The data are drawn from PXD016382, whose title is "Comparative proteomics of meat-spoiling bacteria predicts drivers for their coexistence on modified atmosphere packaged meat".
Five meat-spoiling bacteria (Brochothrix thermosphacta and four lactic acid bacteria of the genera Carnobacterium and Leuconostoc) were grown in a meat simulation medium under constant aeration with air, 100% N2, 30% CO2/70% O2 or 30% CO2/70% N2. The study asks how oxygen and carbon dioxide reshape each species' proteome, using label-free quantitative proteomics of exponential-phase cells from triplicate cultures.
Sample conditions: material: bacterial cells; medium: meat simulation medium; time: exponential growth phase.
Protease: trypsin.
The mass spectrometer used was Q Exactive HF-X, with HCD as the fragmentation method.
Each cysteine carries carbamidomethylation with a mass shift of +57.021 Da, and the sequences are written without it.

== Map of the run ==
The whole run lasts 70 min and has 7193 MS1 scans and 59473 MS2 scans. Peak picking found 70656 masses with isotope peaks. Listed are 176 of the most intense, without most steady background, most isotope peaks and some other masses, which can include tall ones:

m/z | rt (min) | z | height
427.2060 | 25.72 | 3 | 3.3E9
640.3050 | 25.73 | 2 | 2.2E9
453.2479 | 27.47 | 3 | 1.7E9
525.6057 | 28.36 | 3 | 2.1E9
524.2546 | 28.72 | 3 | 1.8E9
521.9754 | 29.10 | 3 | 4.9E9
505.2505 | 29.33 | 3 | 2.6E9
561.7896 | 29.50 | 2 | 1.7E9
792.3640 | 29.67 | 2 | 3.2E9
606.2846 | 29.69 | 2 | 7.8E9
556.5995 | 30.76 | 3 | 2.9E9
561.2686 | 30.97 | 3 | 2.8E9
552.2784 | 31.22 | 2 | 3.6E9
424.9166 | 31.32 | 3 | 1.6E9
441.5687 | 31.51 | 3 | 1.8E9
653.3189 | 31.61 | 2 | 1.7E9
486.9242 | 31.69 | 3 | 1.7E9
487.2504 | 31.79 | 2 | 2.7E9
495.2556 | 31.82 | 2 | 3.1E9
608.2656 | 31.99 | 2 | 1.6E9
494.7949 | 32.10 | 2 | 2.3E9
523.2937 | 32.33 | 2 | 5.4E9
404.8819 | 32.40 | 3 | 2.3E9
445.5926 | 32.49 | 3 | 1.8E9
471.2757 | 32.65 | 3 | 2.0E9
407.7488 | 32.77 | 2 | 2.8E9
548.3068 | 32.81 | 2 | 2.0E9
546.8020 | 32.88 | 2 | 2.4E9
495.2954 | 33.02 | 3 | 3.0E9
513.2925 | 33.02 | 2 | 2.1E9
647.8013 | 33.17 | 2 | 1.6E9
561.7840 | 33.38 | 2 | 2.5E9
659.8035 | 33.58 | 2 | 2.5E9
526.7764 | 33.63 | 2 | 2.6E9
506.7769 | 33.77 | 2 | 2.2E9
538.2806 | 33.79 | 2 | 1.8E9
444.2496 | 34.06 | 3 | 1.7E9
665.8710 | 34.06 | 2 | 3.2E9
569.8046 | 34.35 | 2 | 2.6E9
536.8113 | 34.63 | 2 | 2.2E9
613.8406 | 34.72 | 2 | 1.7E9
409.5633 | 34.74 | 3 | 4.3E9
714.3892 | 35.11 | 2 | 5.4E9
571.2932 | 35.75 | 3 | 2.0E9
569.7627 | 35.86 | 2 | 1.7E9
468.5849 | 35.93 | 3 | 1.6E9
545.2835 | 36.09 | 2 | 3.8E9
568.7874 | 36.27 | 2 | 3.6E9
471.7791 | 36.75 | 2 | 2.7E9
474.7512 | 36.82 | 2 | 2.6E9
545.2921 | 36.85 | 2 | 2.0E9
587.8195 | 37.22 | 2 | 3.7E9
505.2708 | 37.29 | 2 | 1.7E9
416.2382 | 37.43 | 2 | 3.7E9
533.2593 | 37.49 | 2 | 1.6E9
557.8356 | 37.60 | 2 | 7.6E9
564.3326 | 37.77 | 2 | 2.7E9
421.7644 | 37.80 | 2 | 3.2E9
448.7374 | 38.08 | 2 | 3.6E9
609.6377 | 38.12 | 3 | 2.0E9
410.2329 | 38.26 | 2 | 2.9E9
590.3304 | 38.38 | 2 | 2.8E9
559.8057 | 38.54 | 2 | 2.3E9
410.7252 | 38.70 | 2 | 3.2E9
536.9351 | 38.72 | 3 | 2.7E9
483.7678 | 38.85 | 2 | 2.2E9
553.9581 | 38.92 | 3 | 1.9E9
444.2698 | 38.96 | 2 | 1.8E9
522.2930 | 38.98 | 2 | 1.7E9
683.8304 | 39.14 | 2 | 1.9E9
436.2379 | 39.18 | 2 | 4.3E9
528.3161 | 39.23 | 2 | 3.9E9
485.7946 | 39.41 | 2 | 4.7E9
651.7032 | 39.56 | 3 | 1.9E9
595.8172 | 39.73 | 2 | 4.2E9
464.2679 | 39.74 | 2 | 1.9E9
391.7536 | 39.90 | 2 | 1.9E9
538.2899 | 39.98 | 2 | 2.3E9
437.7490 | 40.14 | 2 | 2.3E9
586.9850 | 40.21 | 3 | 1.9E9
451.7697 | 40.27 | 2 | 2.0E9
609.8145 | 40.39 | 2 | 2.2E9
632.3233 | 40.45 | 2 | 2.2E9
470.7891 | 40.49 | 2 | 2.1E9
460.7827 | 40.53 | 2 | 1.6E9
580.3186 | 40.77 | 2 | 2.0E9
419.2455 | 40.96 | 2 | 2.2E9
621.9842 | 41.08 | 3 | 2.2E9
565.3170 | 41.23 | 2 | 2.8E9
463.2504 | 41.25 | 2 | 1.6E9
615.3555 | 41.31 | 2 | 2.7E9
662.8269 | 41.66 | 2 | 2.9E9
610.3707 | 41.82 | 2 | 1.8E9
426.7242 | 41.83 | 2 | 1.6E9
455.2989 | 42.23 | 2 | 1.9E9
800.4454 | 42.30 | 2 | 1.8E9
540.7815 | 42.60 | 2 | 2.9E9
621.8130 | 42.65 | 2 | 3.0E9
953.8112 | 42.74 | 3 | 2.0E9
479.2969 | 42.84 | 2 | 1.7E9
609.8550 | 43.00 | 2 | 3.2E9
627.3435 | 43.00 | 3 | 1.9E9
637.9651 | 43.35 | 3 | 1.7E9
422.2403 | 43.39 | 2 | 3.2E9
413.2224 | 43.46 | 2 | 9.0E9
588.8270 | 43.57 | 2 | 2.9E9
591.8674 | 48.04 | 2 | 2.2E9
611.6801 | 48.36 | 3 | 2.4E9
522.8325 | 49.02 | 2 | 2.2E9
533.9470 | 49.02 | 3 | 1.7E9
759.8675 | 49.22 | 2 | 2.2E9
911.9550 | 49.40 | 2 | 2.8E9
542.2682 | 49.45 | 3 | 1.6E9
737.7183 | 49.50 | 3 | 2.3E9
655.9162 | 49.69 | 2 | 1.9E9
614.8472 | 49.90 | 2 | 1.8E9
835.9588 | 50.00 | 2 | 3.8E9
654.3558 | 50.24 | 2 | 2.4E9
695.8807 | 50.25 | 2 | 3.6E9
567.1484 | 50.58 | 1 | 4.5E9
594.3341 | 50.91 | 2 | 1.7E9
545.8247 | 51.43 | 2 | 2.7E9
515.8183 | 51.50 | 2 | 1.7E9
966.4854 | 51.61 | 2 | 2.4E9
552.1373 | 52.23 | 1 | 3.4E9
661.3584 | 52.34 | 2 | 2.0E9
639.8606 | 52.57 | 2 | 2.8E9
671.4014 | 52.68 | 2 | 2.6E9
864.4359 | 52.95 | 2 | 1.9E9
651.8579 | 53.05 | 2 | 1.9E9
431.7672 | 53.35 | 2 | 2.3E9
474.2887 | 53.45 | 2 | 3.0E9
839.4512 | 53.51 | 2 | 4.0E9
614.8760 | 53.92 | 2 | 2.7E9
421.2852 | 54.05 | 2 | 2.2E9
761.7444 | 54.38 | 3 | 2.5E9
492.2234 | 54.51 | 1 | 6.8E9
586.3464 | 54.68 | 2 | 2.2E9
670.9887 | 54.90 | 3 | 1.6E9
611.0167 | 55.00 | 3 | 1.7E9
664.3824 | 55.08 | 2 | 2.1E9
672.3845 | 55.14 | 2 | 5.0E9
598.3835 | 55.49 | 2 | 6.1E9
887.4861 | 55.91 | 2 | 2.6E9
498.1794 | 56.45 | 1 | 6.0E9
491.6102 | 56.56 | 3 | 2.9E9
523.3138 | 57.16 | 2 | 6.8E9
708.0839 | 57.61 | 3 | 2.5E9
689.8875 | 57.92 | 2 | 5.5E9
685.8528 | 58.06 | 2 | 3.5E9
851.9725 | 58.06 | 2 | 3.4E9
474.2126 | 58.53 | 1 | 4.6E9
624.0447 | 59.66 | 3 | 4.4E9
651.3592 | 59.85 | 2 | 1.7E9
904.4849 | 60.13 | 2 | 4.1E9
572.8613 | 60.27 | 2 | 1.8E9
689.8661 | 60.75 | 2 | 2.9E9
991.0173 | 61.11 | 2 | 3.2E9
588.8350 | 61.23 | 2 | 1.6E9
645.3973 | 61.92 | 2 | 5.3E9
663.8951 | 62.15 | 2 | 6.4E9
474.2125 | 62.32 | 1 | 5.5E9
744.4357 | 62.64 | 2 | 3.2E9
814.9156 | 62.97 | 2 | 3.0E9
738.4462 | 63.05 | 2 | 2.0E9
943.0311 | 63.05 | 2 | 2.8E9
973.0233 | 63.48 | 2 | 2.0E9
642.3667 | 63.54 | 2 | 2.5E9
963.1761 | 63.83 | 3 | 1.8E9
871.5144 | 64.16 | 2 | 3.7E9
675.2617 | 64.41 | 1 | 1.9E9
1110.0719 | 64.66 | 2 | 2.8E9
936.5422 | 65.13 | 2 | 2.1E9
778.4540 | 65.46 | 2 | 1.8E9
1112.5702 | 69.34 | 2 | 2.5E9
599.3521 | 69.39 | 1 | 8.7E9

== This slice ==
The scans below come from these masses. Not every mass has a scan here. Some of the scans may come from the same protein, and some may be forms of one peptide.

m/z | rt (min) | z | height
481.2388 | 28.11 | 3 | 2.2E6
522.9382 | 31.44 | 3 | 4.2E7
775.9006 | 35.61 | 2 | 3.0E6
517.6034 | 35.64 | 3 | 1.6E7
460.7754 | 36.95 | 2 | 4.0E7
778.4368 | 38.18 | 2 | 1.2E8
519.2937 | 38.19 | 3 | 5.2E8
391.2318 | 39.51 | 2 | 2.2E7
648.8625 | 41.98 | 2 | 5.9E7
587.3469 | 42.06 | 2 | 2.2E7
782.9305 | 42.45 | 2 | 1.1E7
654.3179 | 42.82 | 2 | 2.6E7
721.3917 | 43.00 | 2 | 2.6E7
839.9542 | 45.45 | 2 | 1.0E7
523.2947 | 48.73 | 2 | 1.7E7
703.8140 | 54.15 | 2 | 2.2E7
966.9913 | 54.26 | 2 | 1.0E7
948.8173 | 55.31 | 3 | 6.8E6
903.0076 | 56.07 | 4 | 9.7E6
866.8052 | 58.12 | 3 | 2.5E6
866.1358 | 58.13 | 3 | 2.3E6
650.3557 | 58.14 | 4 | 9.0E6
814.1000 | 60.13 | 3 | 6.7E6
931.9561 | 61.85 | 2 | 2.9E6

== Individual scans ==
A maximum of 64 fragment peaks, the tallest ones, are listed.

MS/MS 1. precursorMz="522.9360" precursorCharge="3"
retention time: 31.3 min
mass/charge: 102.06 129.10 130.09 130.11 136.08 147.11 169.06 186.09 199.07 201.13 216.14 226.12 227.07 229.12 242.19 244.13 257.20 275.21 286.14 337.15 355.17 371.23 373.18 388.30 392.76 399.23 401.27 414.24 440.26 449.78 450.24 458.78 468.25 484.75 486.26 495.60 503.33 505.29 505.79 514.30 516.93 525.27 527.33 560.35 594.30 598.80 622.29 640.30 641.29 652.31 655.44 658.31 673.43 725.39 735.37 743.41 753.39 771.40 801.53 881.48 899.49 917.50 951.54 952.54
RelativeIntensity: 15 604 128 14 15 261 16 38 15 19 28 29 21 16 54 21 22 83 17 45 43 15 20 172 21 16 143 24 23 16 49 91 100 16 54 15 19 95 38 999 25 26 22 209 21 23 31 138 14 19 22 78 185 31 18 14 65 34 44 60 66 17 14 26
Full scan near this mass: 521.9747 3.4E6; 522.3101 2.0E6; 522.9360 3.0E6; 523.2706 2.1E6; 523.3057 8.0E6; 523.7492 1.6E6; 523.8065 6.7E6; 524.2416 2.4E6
Call: QEIDLTSKGETAM[Oxidation]K
How sure: good, 90%
Protein: Peptidoglycan glycosyltransferase (CKN69_10375, A0A7Z8CZ41)
Ion assignments: 130.09: y1-NH3; 147.11: y1; 484.75: y9²⁺; 516.93: precursor-H2O³⁺; 598.80: y11²⁺; 652.31: y6

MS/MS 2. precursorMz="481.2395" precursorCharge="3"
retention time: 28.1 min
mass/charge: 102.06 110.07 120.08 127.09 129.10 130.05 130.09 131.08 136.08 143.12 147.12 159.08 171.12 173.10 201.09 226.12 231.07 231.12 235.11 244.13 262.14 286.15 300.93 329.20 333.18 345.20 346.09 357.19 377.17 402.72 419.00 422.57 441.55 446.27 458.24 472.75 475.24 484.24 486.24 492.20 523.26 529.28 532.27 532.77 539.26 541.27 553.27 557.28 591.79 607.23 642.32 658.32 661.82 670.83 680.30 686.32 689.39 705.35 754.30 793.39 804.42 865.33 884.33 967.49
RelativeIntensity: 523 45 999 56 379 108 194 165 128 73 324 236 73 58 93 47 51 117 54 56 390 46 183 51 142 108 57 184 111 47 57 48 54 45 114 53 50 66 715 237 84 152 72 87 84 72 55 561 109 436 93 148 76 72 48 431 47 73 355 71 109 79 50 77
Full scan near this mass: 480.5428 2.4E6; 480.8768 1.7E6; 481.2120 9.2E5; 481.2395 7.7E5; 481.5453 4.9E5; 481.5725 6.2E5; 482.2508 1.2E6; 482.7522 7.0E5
Call: TGTTNYDDKIADK
How sure: firm, 99%
Protein: Peptidoglycan glycosyltransferase (CKN69_10375, A0A7Z8CZ41)
Ion assignments: 129.10: y1-H2O; 130.09: y1-NH3; 131.08: a2; 136.08: immonium Y; 147.12: y1; 159.08: b2; 244.13: y2-H2O; 262.14: y2; 333.18: y3; 345.20: y6²⁺; 402.72: y7²⁺; 446.27: y4; 475.24: y8-H2O²⁺; 484.24: y8²⁺; 532.27: y9-H2O²⁺; 532.77: y9-NH3²⁺; 541.27: y9²⁺; 591.79: y10²⁺; 642.32: y11²⁺; 661.82: y12-H2O²⁺; 670.83: y12²⁺; 689.39: y6; 804.42: y7; 967.49: y8

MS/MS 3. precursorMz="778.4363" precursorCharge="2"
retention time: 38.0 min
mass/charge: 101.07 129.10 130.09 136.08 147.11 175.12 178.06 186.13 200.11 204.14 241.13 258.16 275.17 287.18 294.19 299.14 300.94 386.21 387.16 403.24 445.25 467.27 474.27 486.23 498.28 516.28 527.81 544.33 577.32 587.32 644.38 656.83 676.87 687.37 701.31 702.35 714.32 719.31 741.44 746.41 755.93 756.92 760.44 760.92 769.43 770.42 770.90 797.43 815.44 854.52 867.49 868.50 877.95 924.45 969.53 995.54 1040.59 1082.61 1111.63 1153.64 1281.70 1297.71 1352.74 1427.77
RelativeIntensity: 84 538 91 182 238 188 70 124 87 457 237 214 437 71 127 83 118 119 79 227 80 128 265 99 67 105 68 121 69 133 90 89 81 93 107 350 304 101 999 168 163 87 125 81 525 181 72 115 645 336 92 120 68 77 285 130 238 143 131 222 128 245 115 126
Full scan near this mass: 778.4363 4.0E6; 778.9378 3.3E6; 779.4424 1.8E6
Call: KGTGTAADIPGLAQAGK
How sure: firm, 99%
Protein: Peptidoglycan glycosyltransferase (CKN69_10375, A0A7Z8CZ41)
Ion assignments: 101.07: immonium Q; 129.10: y1-H2O; 130.09: y1-NH3; 147.11: y1; 186.13: b2; 200.11: int(AQ); 204.14: y2; 275.17: y3; 287.18: b3; 386.21: y4-NH3; 403.24: y4; 445.25: b5; 467.27: int(PGLAQ); 474.27: y5; 498.28: b6-H2O; 516.28: b6; 577.32: b13²⁺; 587.32: b7; 644.38: y7; 676.87: b15²⁺; 702.35: b8; 741.44: y8; 769.43: precursor-H2O²⁺; 797.43: b9-H2O; 815.44: b9; 854.52: y9; 1040.59: y11; 1082.61: b12; 1111.63: y12; 1153.64: b13; 1281.70: b14; 1352.74: b15; 1427.77: y16

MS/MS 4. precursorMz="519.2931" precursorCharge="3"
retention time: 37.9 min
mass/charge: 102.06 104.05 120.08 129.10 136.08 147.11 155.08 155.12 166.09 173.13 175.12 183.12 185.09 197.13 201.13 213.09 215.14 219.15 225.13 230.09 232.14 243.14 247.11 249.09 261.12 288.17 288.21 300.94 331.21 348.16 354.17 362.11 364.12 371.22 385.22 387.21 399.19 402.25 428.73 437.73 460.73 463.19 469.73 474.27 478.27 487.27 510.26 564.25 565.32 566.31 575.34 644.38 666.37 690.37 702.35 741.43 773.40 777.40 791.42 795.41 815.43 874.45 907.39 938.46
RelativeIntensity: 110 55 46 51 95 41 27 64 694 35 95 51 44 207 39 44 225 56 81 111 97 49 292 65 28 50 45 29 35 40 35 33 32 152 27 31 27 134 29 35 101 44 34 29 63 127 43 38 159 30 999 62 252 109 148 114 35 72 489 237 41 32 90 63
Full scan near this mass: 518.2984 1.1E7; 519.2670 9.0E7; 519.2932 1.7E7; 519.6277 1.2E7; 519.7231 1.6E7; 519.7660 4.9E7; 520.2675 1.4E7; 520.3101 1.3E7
The same neutral mass as scan 3, in a different charge state and at about the same time. Recurring here: scan 3's b8, b9, y1, y5, y7 and y8.
Call: KGTGTAADIPGLAQAGK
How sure: good, 90%
Protein: Peptidoglycan glycosyltransferase (CKN69_10375, A0A7Z8CZ41)
Ion assignments: 129.10: y1-H2O; 147.11: y1; 371.22: y8²⁺; 385.22: y4-H2O; 474.27: y5; 644.38: y7; 702.35: b8; 741.43: y8; 815.43: b9

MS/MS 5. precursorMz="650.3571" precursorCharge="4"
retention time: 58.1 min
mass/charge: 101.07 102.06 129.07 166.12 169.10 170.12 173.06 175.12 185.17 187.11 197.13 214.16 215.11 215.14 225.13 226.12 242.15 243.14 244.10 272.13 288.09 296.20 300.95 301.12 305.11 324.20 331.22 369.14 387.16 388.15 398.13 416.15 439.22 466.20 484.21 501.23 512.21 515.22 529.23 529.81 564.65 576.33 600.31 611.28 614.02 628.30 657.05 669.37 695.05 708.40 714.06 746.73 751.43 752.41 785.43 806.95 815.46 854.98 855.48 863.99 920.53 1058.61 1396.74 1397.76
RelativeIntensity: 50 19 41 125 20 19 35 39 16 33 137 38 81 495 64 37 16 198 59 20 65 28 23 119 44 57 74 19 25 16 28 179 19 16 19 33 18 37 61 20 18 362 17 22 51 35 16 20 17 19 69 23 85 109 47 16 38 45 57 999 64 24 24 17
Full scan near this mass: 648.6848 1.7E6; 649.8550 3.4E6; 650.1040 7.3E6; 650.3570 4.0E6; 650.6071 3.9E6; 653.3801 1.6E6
Call: EIVDGDQIPQSLKDAVISIEDRR selected as M+2
How sure: firm, 99%
Protein: Peptidoglycan glycosyltransferase (CKN69_10375, A0A7Z8CZ41)
Ion assignments: 101.07: immonium Q; 102.06: a1; 166.12: y2²⁺; 173.06: int(DG); 175.12: y1; 187.11: int(VD-CO); 214.16: int(QI-CO); 215.11: int(VD); 215.14: a2; 225.13: b2-H2O; 226.12: int(PQ); 242.15: int(QI); 243.14: b2; 244.10: int(DQ); 272.13: int(VDG); 288.09: int(DGD); 301.12: int(GDQ); 324.20: b3-H2O; 331.22: y2; 387.16: int(VDGD); 416.15: int(DGDQ); 439.22: b4-H2O; 529.81: y9²⁺; 576.33: y15³⁺; 611.28: b6-H2O; 614.02: y16³⁺; 695.05: y18³⁺; 714.06: y19³⁺; 751.43: y13²⁺; 752.41: y20³⁺; 785.43: y21³⁺; 806.95: y14-NH3²⁺; 815.46: y14²⁺; 854.98: y15-H2O²⁺; 855.48: y15-NH3²⁺; 863.99: y15²⁺; 920.53: y16²⁺; 1058.61: y9

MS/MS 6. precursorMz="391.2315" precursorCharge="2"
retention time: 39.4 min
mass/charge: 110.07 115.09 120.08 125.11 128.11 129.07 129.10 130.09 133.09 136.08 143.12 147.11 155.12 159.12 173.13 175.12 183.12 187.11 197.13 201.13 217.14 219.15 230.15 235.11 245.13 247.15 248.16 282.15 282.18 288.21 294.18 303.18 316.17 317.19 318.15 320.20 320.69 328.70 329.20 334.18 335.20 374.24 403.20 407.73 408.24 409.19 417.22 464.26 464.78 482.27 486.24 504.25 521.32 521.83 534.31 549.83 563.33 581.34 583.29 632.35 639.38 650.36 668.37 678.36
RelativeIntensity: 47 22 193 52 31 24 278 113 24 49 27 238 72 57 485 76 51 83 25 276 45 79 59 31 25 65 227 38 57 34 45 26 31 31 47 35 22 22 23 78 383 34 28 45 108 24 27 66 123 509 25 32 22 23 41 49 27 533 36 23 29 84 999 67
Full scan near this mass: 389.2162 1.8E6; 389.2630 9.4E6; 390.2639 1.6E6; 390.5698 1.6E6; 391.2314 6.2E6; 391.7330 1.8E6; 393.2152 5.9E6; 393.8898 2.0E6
Call: LSVFSTK
How sure: firm, 99%
Protein: Peptidoglycan glycosyltransferase (CKN69_10375, A0A7Z8CZ41)
Ion assignments: 120.08: immonium F; 129.10: y1-H2O; 130.09: y1-NH3; 147.11: y1; 159.12: int(SV-CO); 173.13: a2; 183.12: b2-H2O; 187.11: int(SV); 201.13: b2; 219.15: int(VF-CO); 230.15: y2-H2O; 235.11: int(FS); 247.15: int(VF); 248.16: y2; 282.18: b3-H2O; 316.17: int(SVF-H2O); 317.19: y3-H2O; 334.18: int(SVF); 335.20: y3; 464.26: y4-H2O; 482.27: y4; 563.33: y5-H2O; 581.34: y5; 650.36: y6-H2O; 668.37: y6

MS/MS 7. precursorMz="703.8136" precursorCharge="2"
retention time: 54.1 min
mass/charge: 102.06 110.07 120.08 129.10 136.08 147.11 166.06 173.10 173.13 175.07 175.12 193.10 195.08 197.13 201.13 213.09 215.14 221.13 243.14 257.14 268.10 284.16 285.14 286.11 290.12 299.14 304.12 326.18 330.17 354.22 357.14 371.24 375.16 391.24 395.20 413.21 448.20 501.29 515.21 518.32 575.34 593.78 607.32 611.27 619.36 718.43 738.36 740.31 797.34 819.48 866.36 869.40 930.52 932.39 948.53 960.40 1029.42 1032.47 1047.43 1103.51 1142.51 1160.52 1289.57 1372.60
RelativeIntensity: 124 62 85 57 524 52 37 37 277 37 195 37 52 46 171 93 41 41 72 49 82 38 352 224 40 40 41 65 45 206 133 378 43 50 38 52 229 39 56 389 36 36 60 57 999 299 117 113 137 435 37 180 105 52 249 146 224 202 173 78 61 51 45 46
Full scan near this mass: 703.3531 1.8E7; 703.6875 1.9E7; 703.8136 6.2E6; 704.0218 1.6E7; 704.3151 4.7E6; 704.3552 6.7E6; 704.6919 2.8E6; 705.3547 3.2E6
Call: DSTAYMMTDMLK
How sure: firm, 99%
Protein: Peptidoglycan glycosyltransferase (CKN69_10375, A0A7Z8CZ41)
Ion assignments: 129.10: y1-H2O; 136.08: immonium Y; 147.11: y1; 175.07: a2; 286.11: b3-H2O; 304.12: b3; 357.14: b4-H2O; 375.16: b4; 391.24: y3; 593.78: y10-H2O²⁺; 607.32: y5; 738.36: y6; 869.40: y7; 1032.47: y8; 1103.51: y9

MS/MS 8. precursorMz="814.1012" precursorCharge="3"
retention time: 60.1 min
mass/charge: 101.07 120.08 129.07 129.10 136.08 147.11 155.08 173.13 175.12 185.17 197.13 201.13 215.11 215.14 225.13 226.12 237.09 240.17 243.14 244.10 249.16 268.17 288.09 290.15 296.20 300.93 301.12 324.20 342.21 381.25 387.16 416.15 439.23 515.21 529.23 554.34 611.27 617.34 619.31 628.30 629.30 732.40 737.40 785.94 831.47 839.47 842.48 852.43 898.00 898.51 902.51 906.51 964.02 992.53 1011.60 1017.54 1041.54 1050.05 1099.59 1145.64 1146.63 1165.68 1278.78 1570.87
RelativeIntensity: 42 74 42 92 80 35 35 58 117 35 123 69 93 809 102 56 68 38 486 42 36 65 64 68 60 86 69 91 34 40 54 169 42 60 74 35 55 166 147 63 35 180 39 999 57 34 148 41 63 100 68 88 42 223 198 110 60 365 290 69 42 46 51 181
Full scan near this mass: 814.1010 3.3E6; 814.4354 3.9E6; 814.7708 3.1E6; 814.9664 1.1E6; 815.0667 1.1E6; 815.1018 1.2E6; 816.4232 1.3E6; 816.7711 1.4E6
Call: EIVDGDQIPQSLKDAVISIEDR
How sure: firm, 99%
Protein: Peptidoglycan glycosyltransferase (CKN69_10375, A0A7Z8CZ41)
Ion assignments: 101.07: immonium Q; 173.13: int(SL-CO); 175.12: y1; 201.13: int(SL); 215.14: a2; 225.13: b2-H2O; 226.12: int(PQ); 243.14: b2; 244.10: int(DQ); 288.09: int(DGD); 290.15: y2; 301.12: int(GDQ); 324.20: b3-H2O; 342.21: b3; 387.16: int(VDGD); 416.15: int(DGDQ); 439.23: b4-H2O; 611.27: b6-H2O; 619.31: y5; 732.40: y6; 785.94: y14²⁺; 831.47: y7; 842.48: y15²⁺; 852.43: b8-H2O; 898.00: y16-NH3²⁺; 898.51: y16-NH3²⁺ isotope; 902.51: y8; 906.51: y16²⁺; 964.02: y17²⁺; 992.53: y18²⁺; 1017.54: y9; 1041.54: y19-NH3²⁺; 1050.05: y19²⁺; 1099.59: y20²⁺; 1145.64: y10; 1570.87: y14

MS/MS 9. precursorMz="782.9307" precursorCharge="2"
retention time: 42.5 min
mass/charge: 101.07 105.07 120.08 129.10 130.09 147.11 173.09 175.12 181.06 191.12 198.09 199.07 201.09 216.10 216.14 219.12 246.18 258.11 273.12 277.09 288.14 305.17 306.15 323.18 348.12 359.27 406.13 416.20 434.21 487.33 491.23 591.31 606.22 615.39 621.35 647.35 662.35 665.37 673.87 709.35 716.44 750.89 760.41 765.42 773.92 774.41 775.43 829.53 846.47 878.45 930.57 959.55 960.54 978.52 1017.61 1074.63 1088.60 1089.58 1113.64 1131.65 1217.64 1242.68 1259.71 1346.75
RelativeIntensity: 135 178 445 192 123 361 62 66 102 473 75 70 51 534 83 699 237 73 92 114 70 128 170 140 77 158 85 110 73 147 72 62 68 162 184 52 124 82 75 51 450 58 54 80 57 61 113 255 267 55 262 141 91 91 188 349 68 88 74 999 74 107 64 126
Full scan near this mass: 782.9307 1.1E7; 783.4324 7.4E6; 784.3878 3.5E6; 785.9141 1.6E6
Call: FASQGGSTLTQQLVK
How sure: firm, 99%
Protein: Peptidoglycan glycosyltransferase (CKN69_10375, A0A7Z8CZ41)
Ion assignments: 101.07: immonium Q; 120.08: immonium F; 129.10: y1-H2O; 130.09: y1-NH3; 147.11: y1; 191.12: a2; 198.09: int(SQ-H2O); 216.10: int(SQ); 219.12: b2; 246.18: y2; 273.12: int(SQG); 288.14: b3-H2O; 306.15: b3; 359.27: y3; 416.20: b4-H2O; 434.21: b4; 487.33: y4; 491.23: b5; 615.39: y5; 621.35: y12-H2O²⁺; 673.87: y13²⁺; 716.44: y6; 773.92: precursor-H2O²⁺; 774.41: precursor-NH3²⁺; 829.53: y7; 930.57: y8; 1017.61: y9; 1074.63: y10; 1113.64: y11-H2O; 1131.65: y11; 1242.68: y12-NH3; 1259.71: y12; 1346.75: y13

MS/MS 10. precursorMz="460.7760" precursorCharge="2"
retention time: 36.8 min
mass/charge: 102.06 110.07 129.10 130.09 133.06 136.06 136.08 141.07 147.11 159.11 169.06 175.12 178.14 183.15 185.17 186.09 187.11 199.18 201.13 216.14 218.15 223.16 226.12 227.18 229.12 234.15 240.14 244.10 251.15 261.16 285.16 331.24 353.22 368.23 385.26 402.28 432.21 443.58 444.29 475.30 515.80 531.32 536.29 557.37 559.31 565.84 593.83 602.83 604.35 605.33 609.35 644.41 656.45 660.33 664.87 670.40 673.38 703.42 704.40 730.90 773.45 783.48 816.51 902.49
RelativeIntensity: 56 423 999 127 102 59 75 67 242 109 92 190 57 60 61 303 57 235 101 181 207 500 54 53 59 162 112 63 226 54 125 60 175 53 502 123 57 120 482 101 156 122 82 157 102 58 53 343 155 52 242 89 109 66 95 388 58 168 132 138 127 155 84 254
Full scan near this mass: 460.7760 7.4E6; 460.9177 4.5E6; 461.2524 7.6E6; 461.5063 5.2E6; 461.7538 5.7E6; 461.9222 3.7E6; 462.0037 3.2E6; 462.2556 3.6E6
Call: HIGIDPIR
How sure: good, 95%
Protein: Peptidoglycan glycosyltransferase (CKN69_10375, A0A7Z8CZ41)
Ion assignments: 110.07: immonium H; 175.12: y1; 223.16: a2; 251.15: b2; 368.23: y3-NH3; 385.26: y3; 536.29: b5; 670.40: y6; 783.48: y7

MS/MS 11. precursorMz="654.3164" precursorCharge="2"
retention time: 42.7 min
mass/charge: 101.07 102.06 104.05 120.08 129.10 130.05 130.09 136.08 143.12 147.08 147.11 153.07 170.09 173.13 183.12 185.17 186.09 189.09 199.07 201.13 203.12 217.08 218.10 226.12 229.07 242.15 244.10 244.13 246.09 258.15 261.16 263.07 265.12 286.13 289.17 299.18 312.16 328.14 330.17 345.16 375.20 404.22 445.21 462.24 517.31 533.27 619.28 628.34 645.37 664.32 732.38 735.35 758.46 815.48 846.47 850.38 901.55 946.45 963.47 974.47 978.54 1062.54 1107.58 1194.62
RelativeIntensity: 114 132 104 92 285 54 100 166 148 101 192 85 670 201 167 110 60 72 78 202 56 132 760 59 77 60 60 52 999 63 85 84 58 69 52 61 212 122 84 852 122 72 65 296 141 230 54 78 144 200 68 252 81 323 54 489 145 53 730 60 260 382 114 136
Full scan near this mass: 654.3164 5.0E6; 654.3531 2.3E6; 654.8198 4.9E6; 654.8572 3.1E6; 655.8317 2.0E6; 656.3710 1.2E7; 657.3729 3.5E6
Call: NMVLDAMASNNK
How sure: firm, 99%
Protein: Peptidoglycan glycosyltransferase (CKN69_10375, A0A7Z8CZ41)
Ion assignments: 104.05: immonium M; 129.10: y1-H2O; 130.09: y1-NH3; 147.11: y1; 218.10: a2; 229.07: b2-NH3; 244.13: y2-NH3; 246.09: b2; 261.16: y2; 328.14: b3-NH3; 345.16: b3; 375.20: y3; 445.21: y4-NH3; 462.24: y4; 533.27: y5; 664.32: y6; 735.35: y7; 850.38: y8; 963.47: y9; 1062.54: y10
Probable co-eluting peptide: LSEYGLQLQEK, charge 2, m/z 654.35; its peaks: 201.13: b2; 330.17: b3; 404.22: y3; 517.31: y4; 645.37: y5; 758.46: y6; 815.48: y7; 978.54: y8; 1107.58: y9; 1194.62: y10

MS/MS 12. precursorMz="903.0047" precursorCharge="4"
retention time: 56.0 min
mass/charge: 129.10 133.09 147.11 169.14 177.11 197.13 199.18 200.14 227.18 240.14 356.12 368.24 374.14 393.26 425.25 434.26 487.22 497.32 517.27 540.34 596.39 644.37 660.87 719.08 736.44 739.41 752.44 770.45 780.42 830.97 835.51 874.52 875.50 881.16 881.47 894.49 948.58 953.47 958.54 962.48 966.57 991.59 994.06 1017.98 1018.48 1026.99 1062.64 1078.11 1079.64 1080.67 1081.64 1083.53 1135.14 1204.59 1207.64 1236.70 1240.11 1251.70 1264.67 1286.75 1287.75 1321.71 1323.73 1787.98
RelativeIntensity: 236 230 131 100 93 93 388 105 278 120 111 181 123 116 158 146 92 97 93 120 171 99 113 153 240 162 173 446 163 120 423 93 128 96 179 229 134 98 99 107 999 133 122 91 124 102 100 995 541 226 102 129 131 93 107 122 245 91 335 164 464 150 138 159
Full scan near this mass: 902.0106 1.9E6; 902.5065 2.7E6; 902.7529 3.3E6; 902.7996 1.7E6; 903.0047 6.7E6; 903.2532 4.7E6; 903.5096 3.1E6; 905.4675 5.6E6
Call: KPATVVSSPVLN[Deamidated]GSNPAAKPGPNVSSSNIVTELFVK selected as M+2
How sure: good, 85%
Also possible: anything else [speculative, 15%]
Protein: Peptidoglycan glycosyltransferase (CKN69_10375, A0A7Z8CZ41)
Ion assignments: 129.10: y1-H2O; 147.11: y1; 197.13: y3²⁺; 200.14: int(AK); 240.14: int(PAA); 368.24: int(PAAK); 374.14: int(N[Deamidated]GSN); 393.26: y3; 425.25: b9-H2O²⁺; 434.26: b9²⁺; 497.32: b5; 540.34: b11²⁺; 596.39: b6; 660.87: b14-H2O²⁺; 719.08: y21³⁺; 736.44: y6; 752.44: b8-H2O; 770.45: b8; 835.51: y7; 881.16: y26³⁺; 894.49: y17²⁺; 948.58: y8; 958.54: y18²⁺; 966.57: b10; 994.06: y19²⁺; 1062.64: y9; 1078.11: y21²⁺; 1135.14: y22²⁺; 1236.70: y11; 1251.70: b13; 1264.67: y25²⁺; 1321.71: b14-NH3; 1323.73: y12; 1787.98: y17

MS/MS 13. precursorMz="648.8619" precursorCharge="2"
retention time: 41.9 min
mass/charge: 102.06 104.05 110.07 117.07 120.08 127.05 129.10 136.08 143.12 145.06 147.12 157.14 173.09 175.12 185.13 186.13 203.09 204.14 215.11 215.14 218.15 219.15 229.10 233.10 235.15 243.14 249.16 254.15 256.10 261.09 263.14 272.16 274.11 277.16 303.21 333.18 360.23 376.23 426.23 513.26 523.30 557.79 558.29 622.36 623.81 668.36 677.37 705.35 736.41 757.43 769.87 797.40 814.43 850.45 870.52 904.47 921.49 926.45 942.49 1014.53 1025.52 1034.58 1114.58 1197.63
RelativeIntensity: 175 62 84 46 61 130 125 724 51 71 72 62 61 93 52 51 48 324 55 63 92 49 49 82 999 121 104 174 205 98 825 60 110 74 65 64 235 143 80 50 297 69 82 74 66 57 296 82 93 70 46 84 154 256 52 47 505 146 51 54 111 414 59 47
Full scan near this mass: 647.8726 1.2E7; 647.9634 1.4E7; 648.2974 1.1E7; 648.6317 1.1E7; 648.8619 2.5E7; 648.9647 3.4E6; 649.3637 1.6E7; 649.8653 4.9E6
Call: VYLANNVYGVGK
How sure: firm, 99%
Protein: Peptidoglycan glycosyltransferase (CKN69_10375, A0A7Z8CZ41)
Ion assignments: 129.10: y1-H2O; 136.08: immonium Y; 147.12: y1; 157.14: int(LA-CO); 185.13: int(LA); 186.13: y2-H2O; 204.14: y2; 229.10: int(NN); 235.15: a2; 249.16: int(YL-CO); 263.14: b2; 277.16: int(YL); 303.21: y3; 360.23: y4; 376.23: b3; 523.30: y5; 622.36: y6; 736.41: y7; 850.45: y8; 904.47: y9-NH3; 921.49: y9; 1034.58: y10
Probable co-eluting peptide: ATVVEELEHGGR, charge 2, m/z 648.84; its peaks: 173.09: b2; 175.12: y1; 272.16: b3; 426.23: y4; 668.36: y6; 797.40: y7; 926.45: y8; 1025.52: y9

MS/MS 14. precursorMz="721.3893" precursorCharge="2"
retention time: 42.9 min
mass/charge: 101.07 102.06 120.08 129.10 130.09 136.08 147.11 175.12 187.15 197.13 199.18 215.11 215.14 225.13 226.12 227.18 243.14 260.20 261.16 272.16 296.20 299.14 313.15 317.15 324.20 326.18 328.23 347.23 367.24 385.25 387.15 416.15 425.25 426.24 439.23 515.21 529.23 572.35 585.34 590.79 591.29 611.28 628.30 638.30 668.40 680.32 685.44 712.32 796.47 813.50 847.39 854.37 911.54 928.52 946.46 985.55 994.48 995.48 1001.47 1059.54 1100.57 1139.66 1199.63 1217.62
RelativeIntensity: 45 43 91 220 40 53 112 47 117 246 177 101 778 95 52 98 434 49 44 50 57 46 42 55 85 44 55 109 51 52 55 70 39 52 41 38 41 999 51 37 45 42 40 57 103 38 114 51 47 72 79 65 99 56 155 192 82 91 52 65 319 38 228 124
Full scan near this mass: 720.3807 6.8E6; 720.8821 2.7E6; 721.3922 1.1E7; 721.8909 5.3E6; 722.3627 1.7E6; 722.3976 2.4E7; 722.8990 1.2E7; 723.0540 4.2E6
Relative to scan 8, the neutral mass is about 998.52 Da lighter. The peaks in common include scan 8's b2. Moved by the same mass: scan 8's y10 to 147.11 (y1 here), y14 to 572.35 (y5 here).
Call: EIVDGDQIPQSLK
How sure: firm, 99%
Protein: Peptidoglycan glycosyltransferase (CKN69_10375, A0A7Z8CZ41)
Ion assignments: 101.07: immonium Q; 102.06: a1; 129.10: y1-H2O; 130.09: y1-NH3; 147.11: y1; 215.11: int(VD); 215.14: a2; 225.13: b2-H2O; 226.12: int(PQ); 243.14: b2; 260.20: y2; 313.15: int(PQS); 324.20: b3-H2O; 347.23: y3; 387.15: int(VDGD); 416.15: int(DGDQ); 426.24: int(IPQS); 439.23: b4-H2O; 572.35: y5; 611.28: b6-H2O; 685.44: y6; 796.47: y7-NH3; 813.50: y7; 928.52: y8; 985.55: y9; 1100.57: y10

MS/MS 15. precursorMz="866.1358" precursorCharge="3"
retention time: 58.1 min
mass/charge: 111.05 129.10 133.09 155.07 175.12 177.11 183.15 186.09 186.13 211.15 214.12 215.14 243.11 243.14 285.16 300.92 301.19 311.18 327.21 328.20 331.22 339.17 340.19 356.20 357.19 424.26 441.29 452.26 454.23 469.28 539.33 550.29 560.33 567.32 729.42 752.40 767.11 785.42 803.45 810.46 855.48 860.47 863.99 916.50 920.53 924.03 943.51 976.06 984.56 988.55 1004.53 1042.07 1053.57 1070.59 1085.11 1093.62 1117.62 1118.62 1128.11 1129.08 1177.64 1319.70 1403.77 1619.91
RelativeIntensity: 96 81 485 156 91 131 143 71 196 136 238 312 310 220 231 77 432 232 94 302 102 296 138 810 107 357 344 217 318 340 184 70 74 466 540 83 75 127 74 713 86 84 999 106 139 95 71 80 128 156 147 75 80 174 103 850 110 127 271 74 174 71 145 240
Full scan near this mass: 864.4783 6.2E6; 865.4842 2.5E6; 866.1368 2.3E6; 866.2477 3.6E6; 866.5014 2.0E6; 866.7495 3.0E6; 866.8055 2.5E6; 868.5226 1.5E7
Compared with scan 8, the neutral mass is about 156.10 Da heavier. The peaks in common include scan 8's b2 and y1. Moved by the same mass, divided by the ion's charge: scan 8's y14²⁺ to 863.99 (y15²⁺ here), y15²⁺ to 920.53 (y16²⁺ here), y16²⁺ to 984.56 (y17²⁺ here), y17²⁺ to 1042.07 (y18²⁺ here), y18²⁺ to 1070.59 (y19²⁺ here).
Call: EIVDGDQIPQSLKDAVISIEDRR
How sure: good, 90%
Protein: Peptidoglycan glycosyltransferase (CKN69_10375, A0A7Z8CZ41)
Ion assignments: 175.12: y1; 215.14: a2; 243.14: b2; 331.22: y2; 752.40: y20³⁺; 785.42: y21³⁺; 855.48: y15-NH3²⁺; 860.47: precursor-NH3³⁺; 863.99: y15²⁺; 920.53: y16²⁺; 976.06: y17-NH3²⁺; 984.56: y17²⁺; 1042.07: y18²⁺; 1070.59: y19²⁺; 1128.11: y20²⁺; 1177.64: y21²⁺

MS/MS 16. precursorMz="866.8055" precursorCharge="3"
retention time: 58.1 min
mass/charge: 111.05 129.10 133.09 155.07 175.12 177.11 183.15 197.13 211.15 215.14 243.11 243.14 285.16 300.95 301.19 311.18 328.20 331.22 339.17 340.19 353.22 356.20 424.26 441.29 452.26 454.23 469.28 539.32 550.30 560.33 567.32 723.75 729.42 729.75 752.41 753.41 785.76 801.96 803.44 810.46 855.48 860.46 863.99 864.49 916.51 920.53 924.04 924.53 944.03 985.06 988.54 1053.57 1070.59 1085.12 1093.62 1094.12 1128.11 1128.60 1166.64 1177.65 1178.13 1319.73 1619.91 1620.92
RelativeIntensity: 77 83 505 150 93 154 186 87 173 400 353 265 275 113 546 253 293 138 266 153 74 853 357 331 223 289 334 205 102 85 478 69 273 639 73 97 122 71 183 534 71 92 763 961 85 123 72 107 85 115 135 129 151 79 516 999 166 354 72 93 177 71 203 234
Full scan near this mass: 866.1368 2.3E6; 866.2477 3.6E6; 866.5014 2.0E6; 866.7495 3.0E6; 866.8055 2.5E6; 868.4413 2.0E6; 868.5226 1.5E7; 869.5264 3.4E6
Call: EIVDGDQIPQSLKDAVISIEDRR selected as M+2
How sure: good, 90%
Protein: Peptidoglycan glycosyltransferase (CKN69_10375, A0A7Z8CZ41)
Ion assignments: 175.12: y1; 215.14: a2; 243.14: b2; 331.22: y2; 855.48: y15-NH3²⁺; 860.46: precursor-NH3³⁺; 863.99: y15²⁺; 864.49: y15²⁺ isotope; 920.53: y16²⁺; 1070.59: y19²⁺; 1128.11: y20²⁺; 1128.60: y20²⁺ isotope; 1177.65: y21²⁺

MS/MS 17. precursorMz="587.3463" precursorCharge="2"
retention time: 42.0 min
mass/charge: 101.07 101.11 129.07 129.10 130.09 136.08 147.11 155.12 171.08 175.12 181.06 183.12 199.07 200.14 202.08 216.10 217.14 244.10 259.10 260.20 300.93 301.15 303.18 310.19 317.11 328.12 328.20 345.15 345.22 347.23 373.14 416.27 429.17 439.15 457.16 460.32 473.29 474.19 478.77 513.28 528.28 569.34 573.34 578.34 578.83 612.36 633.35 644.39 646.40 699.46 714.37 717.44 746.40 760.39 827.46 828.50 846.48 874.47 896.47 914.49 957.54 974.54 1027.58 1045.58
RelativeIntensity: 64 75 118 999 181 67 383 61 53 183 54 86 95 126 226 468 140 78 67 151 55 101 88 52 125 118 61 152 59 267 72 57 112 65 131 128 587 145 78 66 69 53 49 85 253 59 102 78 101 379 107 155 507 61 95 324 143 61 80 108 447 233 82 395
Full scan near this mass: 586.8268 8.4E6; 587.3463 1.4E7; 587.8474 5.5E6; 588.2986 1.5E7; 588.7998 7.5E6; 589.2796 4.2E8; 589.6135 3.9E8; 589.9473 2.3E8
Call: KAQEAWLSLK
How sure: firm, 99%
Protein: Peptidoglycan glycosyltransferase (CKN69_10375, A0A7Z8CZ41)
Ion assignments: 101.07: immonium Q; 101.11: a1; 129.10: y1-H2O; 130.09: y1-NH3; 147.11: y1; 183.12: b2-NH3; 200.14: b2; 260.20: y2; 310.19: b3-H2O; 328.20: b3; 347.23: y3; 460.32: y4; 478.77: y8-H2O²⁺; 528.28: b5; 578.34: precursor-H2O²⁺; 578.83: precursor-NH3²⁺; 646.40: y5; 714.37: b6; 717.44: y6; 827.46: b7; 846.48: y7; 896.47: b8-H2O; 914.49: b8; 974.54: y8; 1027.58: b9; 1045.58: y9
Probable co-eluting peptide: TNEEILGLQR, charge 2, m/z 586.83; its peaks: 175.12: y1; 216.10: b2; 303.18: y2; 345.15: b3; 416.27: y3; 473.29: y4; 474.19: b4; 699.46: y6; 828.50: y7; 957.54: y8

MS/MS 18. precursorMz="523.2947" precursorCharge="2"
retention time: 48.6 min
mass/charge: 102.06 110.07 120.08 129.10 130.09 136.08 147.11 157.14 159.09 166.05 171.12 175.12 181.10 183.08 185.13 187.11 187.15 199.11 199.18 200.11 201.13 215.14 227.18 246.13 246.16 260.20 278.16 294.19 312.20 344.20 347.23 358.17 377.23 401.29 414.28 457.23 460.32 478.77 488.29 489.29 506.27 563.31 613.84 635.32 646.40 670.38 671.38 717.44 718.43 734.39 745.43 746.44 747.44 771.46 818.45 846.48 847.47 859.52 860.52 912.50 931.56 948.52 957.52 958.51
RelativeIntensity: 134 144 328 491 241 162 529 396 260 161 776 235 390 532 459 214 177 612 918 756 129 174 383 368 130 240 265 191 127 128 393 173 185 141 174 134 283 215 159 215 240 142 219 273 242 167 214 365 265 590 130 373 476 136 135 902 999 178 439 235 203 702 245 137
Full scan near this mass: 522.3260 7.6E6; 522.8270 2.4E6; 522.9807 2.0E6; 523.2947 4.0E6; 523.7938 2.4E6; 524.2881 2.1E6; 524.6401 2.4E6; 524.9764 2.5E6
Compared with scan 17, this peptide measures about 128.10 Da lighter. Shared peaks include that scan's y1, y2, y3, y4, y5, y6 and y7.
Call: AQEAWLSLK
How sure: firm, 99%
Protein: Peptidoglycan glycosyltransferase (CKN69_10375, A0A7Z8CZ41)
Ion assignments: 102.06: immonium E; 129.10: y1-H2O; 130.09: y1-NH3; 147.11: y1; 159.09: immonium W; 183.08: b2-NH3; 200.11: b2; 260.20: y2; 347.23: y3; 460.32: y4; 478.77: y8-H2O²⁺; 646.40: y5; 717.44: y6; 846.48: y7; 957.52: y8-NH3

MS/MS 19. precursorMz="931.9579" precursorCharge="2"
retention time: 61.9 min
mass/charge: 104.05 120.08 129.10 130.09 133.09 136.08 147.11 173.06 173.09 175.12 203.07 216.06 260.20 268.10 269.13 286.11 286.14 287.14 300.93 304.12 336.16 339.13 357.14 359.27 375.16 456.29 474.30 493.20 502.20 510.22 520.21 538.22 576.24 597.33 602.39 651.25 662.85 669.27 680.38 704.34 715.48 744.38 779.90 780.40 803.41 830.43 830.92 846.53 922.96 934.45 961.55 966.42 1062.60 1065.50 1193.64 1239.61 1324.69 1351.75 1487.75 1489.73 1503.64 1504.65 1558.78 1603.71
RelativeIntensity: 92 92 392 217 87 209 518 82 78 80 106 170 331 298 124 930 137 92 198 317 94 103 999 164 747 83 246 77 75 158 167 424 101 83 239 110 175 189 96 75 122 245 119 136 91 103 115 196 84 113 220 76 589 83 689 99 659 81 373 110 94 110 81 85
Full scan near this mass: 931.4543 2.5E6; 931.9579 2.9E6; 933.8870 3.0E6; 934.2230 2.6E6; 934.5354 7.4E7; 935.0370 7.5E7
Call: DSTAYMMTDMLKDVIK selected as M+1
How sure: firm, 99%
Protein: Peptidoglycan glycosyltransferase (CKN69_10375, A0A7Z8CZ41)
Ion assignments: 104.05: immonium M; 129.10: y1-H2O; 130.09: y1-NH3; 136.08: immonium Y; 147.11: y1; 173.09: int(TA); 203.07: b2; 260.20: y2; 286.11: b3-H2O; 304.12: b3; 336.16: int(TAY); 357.14: b4-H2O; 359.27: y3; 375.16: b4; 456.29: y4-H2O; 474.30: y4; 510.22: a5; 520.21: b5-H2O; 538.22: b5; 597.33: y10²⁺; 602.39: y5; 651.25: b6-H2O; 662.85: y11²⁺; 669.27: b6; 715.48: y6; 744.38: y12²⁺; 779.90: y13²⁺; 780.40: y13²⁺ isotope; 830.43: y14²⁺; 846.53: y7; 961.55: y8; 1062.60: y9; 1193.64: y10; 1324.69: y11; 1487.75: y12; 1503.64: b13; 1504.65: b13 isotope; 1558.78: y13

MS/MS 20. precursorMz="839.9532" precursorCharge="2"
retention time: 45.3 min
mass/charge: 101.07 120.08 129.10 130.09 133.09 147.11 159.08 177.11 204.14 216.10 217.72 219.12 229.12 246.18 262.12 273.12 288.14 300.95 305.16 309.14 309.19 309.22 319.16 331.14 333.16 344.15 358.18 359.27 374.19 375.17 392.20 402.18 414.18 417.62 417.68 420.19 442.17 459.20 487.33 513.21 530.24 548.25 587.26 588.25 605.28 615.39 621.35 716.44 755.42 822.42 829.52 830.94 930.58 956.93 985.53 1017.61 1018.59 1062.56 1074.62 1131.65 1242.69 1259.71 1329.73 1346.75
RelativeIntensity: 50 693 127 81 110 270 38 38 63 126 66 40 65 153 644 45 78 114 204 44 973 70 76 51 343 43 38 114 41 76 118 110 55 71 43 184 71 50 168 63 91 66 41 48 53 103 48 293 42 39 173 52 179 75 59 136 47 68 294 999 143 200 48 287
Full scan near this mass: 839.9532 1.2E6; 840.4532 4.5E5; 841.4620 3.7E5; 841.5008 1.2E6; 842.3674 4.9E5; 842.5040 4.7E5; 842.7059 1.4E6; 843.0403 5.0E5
Relative to scan 9, this peptide measures about 114.05 Da heavier. The peaks in common include scan 9's y6, y7, y8, y9, y10, y11, y12 and y13. Moved by the same mass: that scan's b2 to 333.16 (b4 here), b3 to 420.19 (b5 here), b4 to 548.25 (b6 here), b5 to 605.28 (b7 here).
Call: GGFASQGGSTLTQQLVK
How sure: firm, 99%
Protein: Peptidoglycan glycosyltransferase (CKN69_10375, A0A7Z8CZ41)
Ion assignments: 101.07: immonium Q; 120.08: immonium F; 129.10: y1-H2O; 130.09: y1-NH3; 147.11: y1; 159.08: int(AS); 216.10: int(SQ); 219.12: int(FA); 246.18: y2; 262.12: b3; 273.12: int(SQG); 305.16: a4; 333.16: b4; 358.18: int(TQQ); 359.27: y3; 392.20: a5; 402.18: b5-H2O; 420.19: b5; 487.33: y4; 530.24: b6-H2O; 548.25: b6; 587.26: b7-H2O; 588.25: b7-NH3; 605.28: b7; 615.39: y5; 621.35: y12-H2O²⁺; 716.44: y6; 829.52: y7; 830.94: precursor-H2O²⁺; 930.58: y8; 1017.61: y9; 1074.62: y10; 1131.65: y11; 1242.69: y12-NH3; 1259.71: y12; 1329.73: y13-NH3; 1346.75: y13

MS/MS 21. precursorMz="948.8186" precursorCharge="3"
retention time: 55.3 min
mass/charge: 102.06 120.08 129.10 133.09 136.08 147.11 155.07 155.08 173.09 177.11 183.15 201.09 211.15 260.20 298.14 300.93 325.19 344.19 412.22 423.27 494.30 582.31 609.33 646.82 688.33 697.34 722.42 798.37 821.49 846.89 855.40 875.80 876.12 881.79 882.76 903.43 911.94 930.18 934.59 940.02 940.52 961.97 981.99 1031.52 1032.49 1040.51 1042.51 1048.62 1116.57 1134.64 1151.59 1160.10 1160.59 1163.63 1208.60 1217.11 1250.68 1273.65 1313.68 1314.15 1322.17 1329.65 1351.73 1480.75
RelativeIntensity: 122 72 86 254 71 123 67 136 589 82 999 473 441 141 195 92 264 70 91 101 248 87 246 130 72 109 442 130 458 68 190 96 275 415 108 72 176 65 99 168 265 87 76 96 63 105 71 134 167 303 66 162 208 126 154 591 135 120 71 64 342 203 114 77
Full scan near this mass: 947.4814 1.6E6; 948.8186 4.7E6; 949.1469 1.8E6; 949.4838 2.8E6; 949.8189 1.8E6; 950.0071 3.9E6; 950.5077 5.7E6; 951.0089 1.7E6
Call: AEPINSGLVDHTEETSDNLVIDAYLK selected as M+1
How sure: firm, 99%
Protein: Peptidoglycan glycosyltransferase (CKN69_10375, A0A7Z8CZ41)
Ion assignments: 102.06: immonium E; 129.10: y1-H2O; 136.08: immonium Y; 147.11: y1; 173.09: a2; 183.15: int(PI-CO); 201.09: b2; 211.15: int(PI); 260.20: y2; 298.14: b3; 325.19: int(PIN); 423.27: y3; 494.30: y4; 609.33: y5; 722.42: y6; 821.49: y7; 881.79: y24³⁺; 981.99: y17²⁺; 1031.52: y18²⁺; 1048.62: y9; 1116.57: y20²⁺; 1208.60: y22-NH3²⁺; 1217.11: y22²⁺; 1250.68: y11; 1273.65: y23²⁺; 1313.68: y24-NH3²⁺; 1322.17: y24²⁺; 1351.73: y12

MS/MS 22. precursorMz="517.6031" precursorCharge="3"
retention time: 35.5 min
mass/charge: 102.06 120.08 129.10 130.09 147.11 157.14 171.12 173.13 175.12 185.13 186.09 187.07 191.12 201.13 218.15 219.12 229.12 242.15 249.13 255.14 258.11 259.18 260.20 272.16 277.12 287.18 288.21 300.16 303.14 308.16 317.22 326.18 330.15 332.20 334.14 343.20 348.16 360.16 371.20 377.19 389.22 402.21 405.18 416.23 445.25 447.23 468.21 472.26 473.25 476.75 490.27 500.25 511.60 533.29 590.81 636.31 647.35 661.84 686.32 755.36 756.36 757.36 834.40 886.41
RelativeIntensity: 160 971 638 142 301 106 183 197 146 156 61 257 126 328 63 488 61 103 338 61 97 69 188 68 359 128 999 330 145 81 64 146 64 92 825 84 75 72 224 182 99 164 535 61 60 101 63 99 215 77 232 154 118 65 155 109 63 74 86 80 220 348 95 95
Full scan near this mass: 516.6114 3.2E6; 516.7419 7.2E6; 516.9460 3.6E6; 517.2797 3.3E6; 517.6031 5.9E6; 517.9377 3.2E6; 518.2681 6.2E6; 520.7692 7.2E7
Compared with scan 1, this peptide measures about 16.00 Da lighter. Shared peaks include that scan's y1. Shifted by that mass, divided by the ion's charge: scan 1's y6 to 636.31, y9²⁺ to 476.75, y11²⁺ to 590.81.
Call: QEIDLTSKGETAMK
How sure: good, 90%
Protein: Peptidoglycan glycosyltransferase (CKN69_10375, A0A7Z8CZ41)
Ion assignments: 102.06: immonium E; 129.10: y1-H2O; 130.09: y1-NH3; 147.11: y1; 258.11: b2; 343.20: a3; 371.20: b3; 468.21: b4-H2O; 476.75: y9²⁺; 511.60: precursor-H2O³⁺; 533.29: y10²⁺; 590.81: y11²⁺; 636.31: y6; 647.35: y12²⁺

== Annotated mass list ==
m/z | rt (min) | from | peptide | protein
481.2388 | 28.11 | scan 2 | TGTTNYDDKIADK | Peptidoglycan glycosyltransferase (A0A7Z8CZ41)
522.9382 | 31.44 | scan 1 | QEIDLTSKGETAM[Oxidation]K | Peptidoglycan glycosyltransferase (A0A7Z8CZ41)
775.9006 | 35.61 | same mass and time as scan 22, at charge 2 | QEIDLTSKGETAMK | Peptidoglycan glycosyltransferase (A0A7Z8CZ41)
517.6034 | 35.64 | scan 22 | QEIDLTSKGETAMK | Peptidoglycan glycosyltransferase (A0A7Z8CZ41)
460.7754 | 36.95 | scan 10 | HIGIDPIR | Peptidoglycan glycosyltransferase (A0A7Z8CZ41)
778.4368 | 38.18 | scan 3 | KGTGTAADIPGLAQAGK | Peptidoglycan glycosyltransferase (A0A7Z8CZ41)
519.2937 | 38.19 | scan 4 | KGTGTAADIPGLAQAGK | Peptidoglycan glycosyltransferase (A0A7Z8CZ41)
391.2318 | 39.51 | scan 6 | LSVFSTK | Peptidoglycan glycosyltransferase (A0A7Z8CZ41)
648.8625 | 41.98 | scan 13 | VYLANNVYGVGK | Peptidoglycan glycosyltransferase (A0A7Z8CZ41)
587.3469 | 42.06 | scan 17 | KAQEAWLSLK | Peptidoglycan glycosyltransferase (A0A7Z8CZ41)
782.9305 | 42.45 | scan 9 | FASQGGSTLTQQLVK | Peptidoglycan glycosyltransferase (A0A7Z8CZ41)
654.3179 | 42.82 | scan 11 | NMVLDAMASNNK | Peptidoglycan glycosyltransferase (A0A7Z8CZ41)
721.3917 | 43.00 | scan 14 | EIVDGDQIPQSLK | Peptidoglycan glycosyltransferase (A0A7Z8CZ41)
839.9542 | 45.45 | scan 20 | GGFASQGGSTLTQQLVK | Peptidoglycan glycosyltransferase (A0A7Z8CZ41)
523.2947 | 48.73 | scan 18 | AQEAWLSLK | Peptidoglycan glycosyltransferase (A0A7Z8CZ41)
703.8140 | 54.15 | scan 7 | DSTAYMMTDMLK | Peptidoglycan glycosyltransferase (A0A7Z8CZ41)
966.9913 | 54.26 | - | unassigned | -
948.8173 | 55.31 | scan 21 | AEPINSGLVDHTEETSDNLVIDAYLK selected as M+1 | Peptidoglycan glycosyltransferase (A0A7Z8CZ41)
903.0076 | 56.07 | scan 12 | KPATVVSSPVLN[Deamidated]GSNPAAKPGPNVSSSNIVTELFVK selected as M+2 | Peptidoglycan glycosyltransferase (A0A7Z8CZ41)
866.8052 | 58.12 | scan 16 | EIVDGDQIPQSLKDAVISIEDRR selected as M+2 | Peptidoglycan glycosyltransferase (A0A7Z8CZ41)
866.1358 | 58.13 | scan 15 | EIVDGDQIPQSLKDAVISIEDRR | Peptidoglycan glycosyltransferase (A0A7Z8CZ41)
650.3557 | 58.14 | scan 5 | EIVDGDQIPQSLKDAVISIEDRR selected as M+2 | Peptidoglycan glycosyltransferase (A0A7Z8CZ41)
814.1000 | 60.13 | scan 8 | EIVDGDQIPQSLKDAVISIEDR | Peptidoglycan glycosyltransferase (A0A7Z8CZ41)
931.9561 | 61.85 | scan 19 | DSTAYMMTDMLKDVIK selected as M+1 | Peptidoglycan glycosyltransferase (A0A7Z8CZ41)

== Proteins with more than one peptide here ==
- Scans 1, 2, 3, 4, 5, 6, 7, 8, 9, 10, 11, 12, 13, 14, 15, 16, 17, 18, 19, 20, 21 and 22: 18 peptides of Peptidoglycan glycosyltransferase (CKN69_10375, A0A7Z8CZ41). These scans cover residues 87-109, 113-120, 131-154, 163-172, 190-201, 246-257, 268-293, 521-580 and 646-681 of its 865 residues.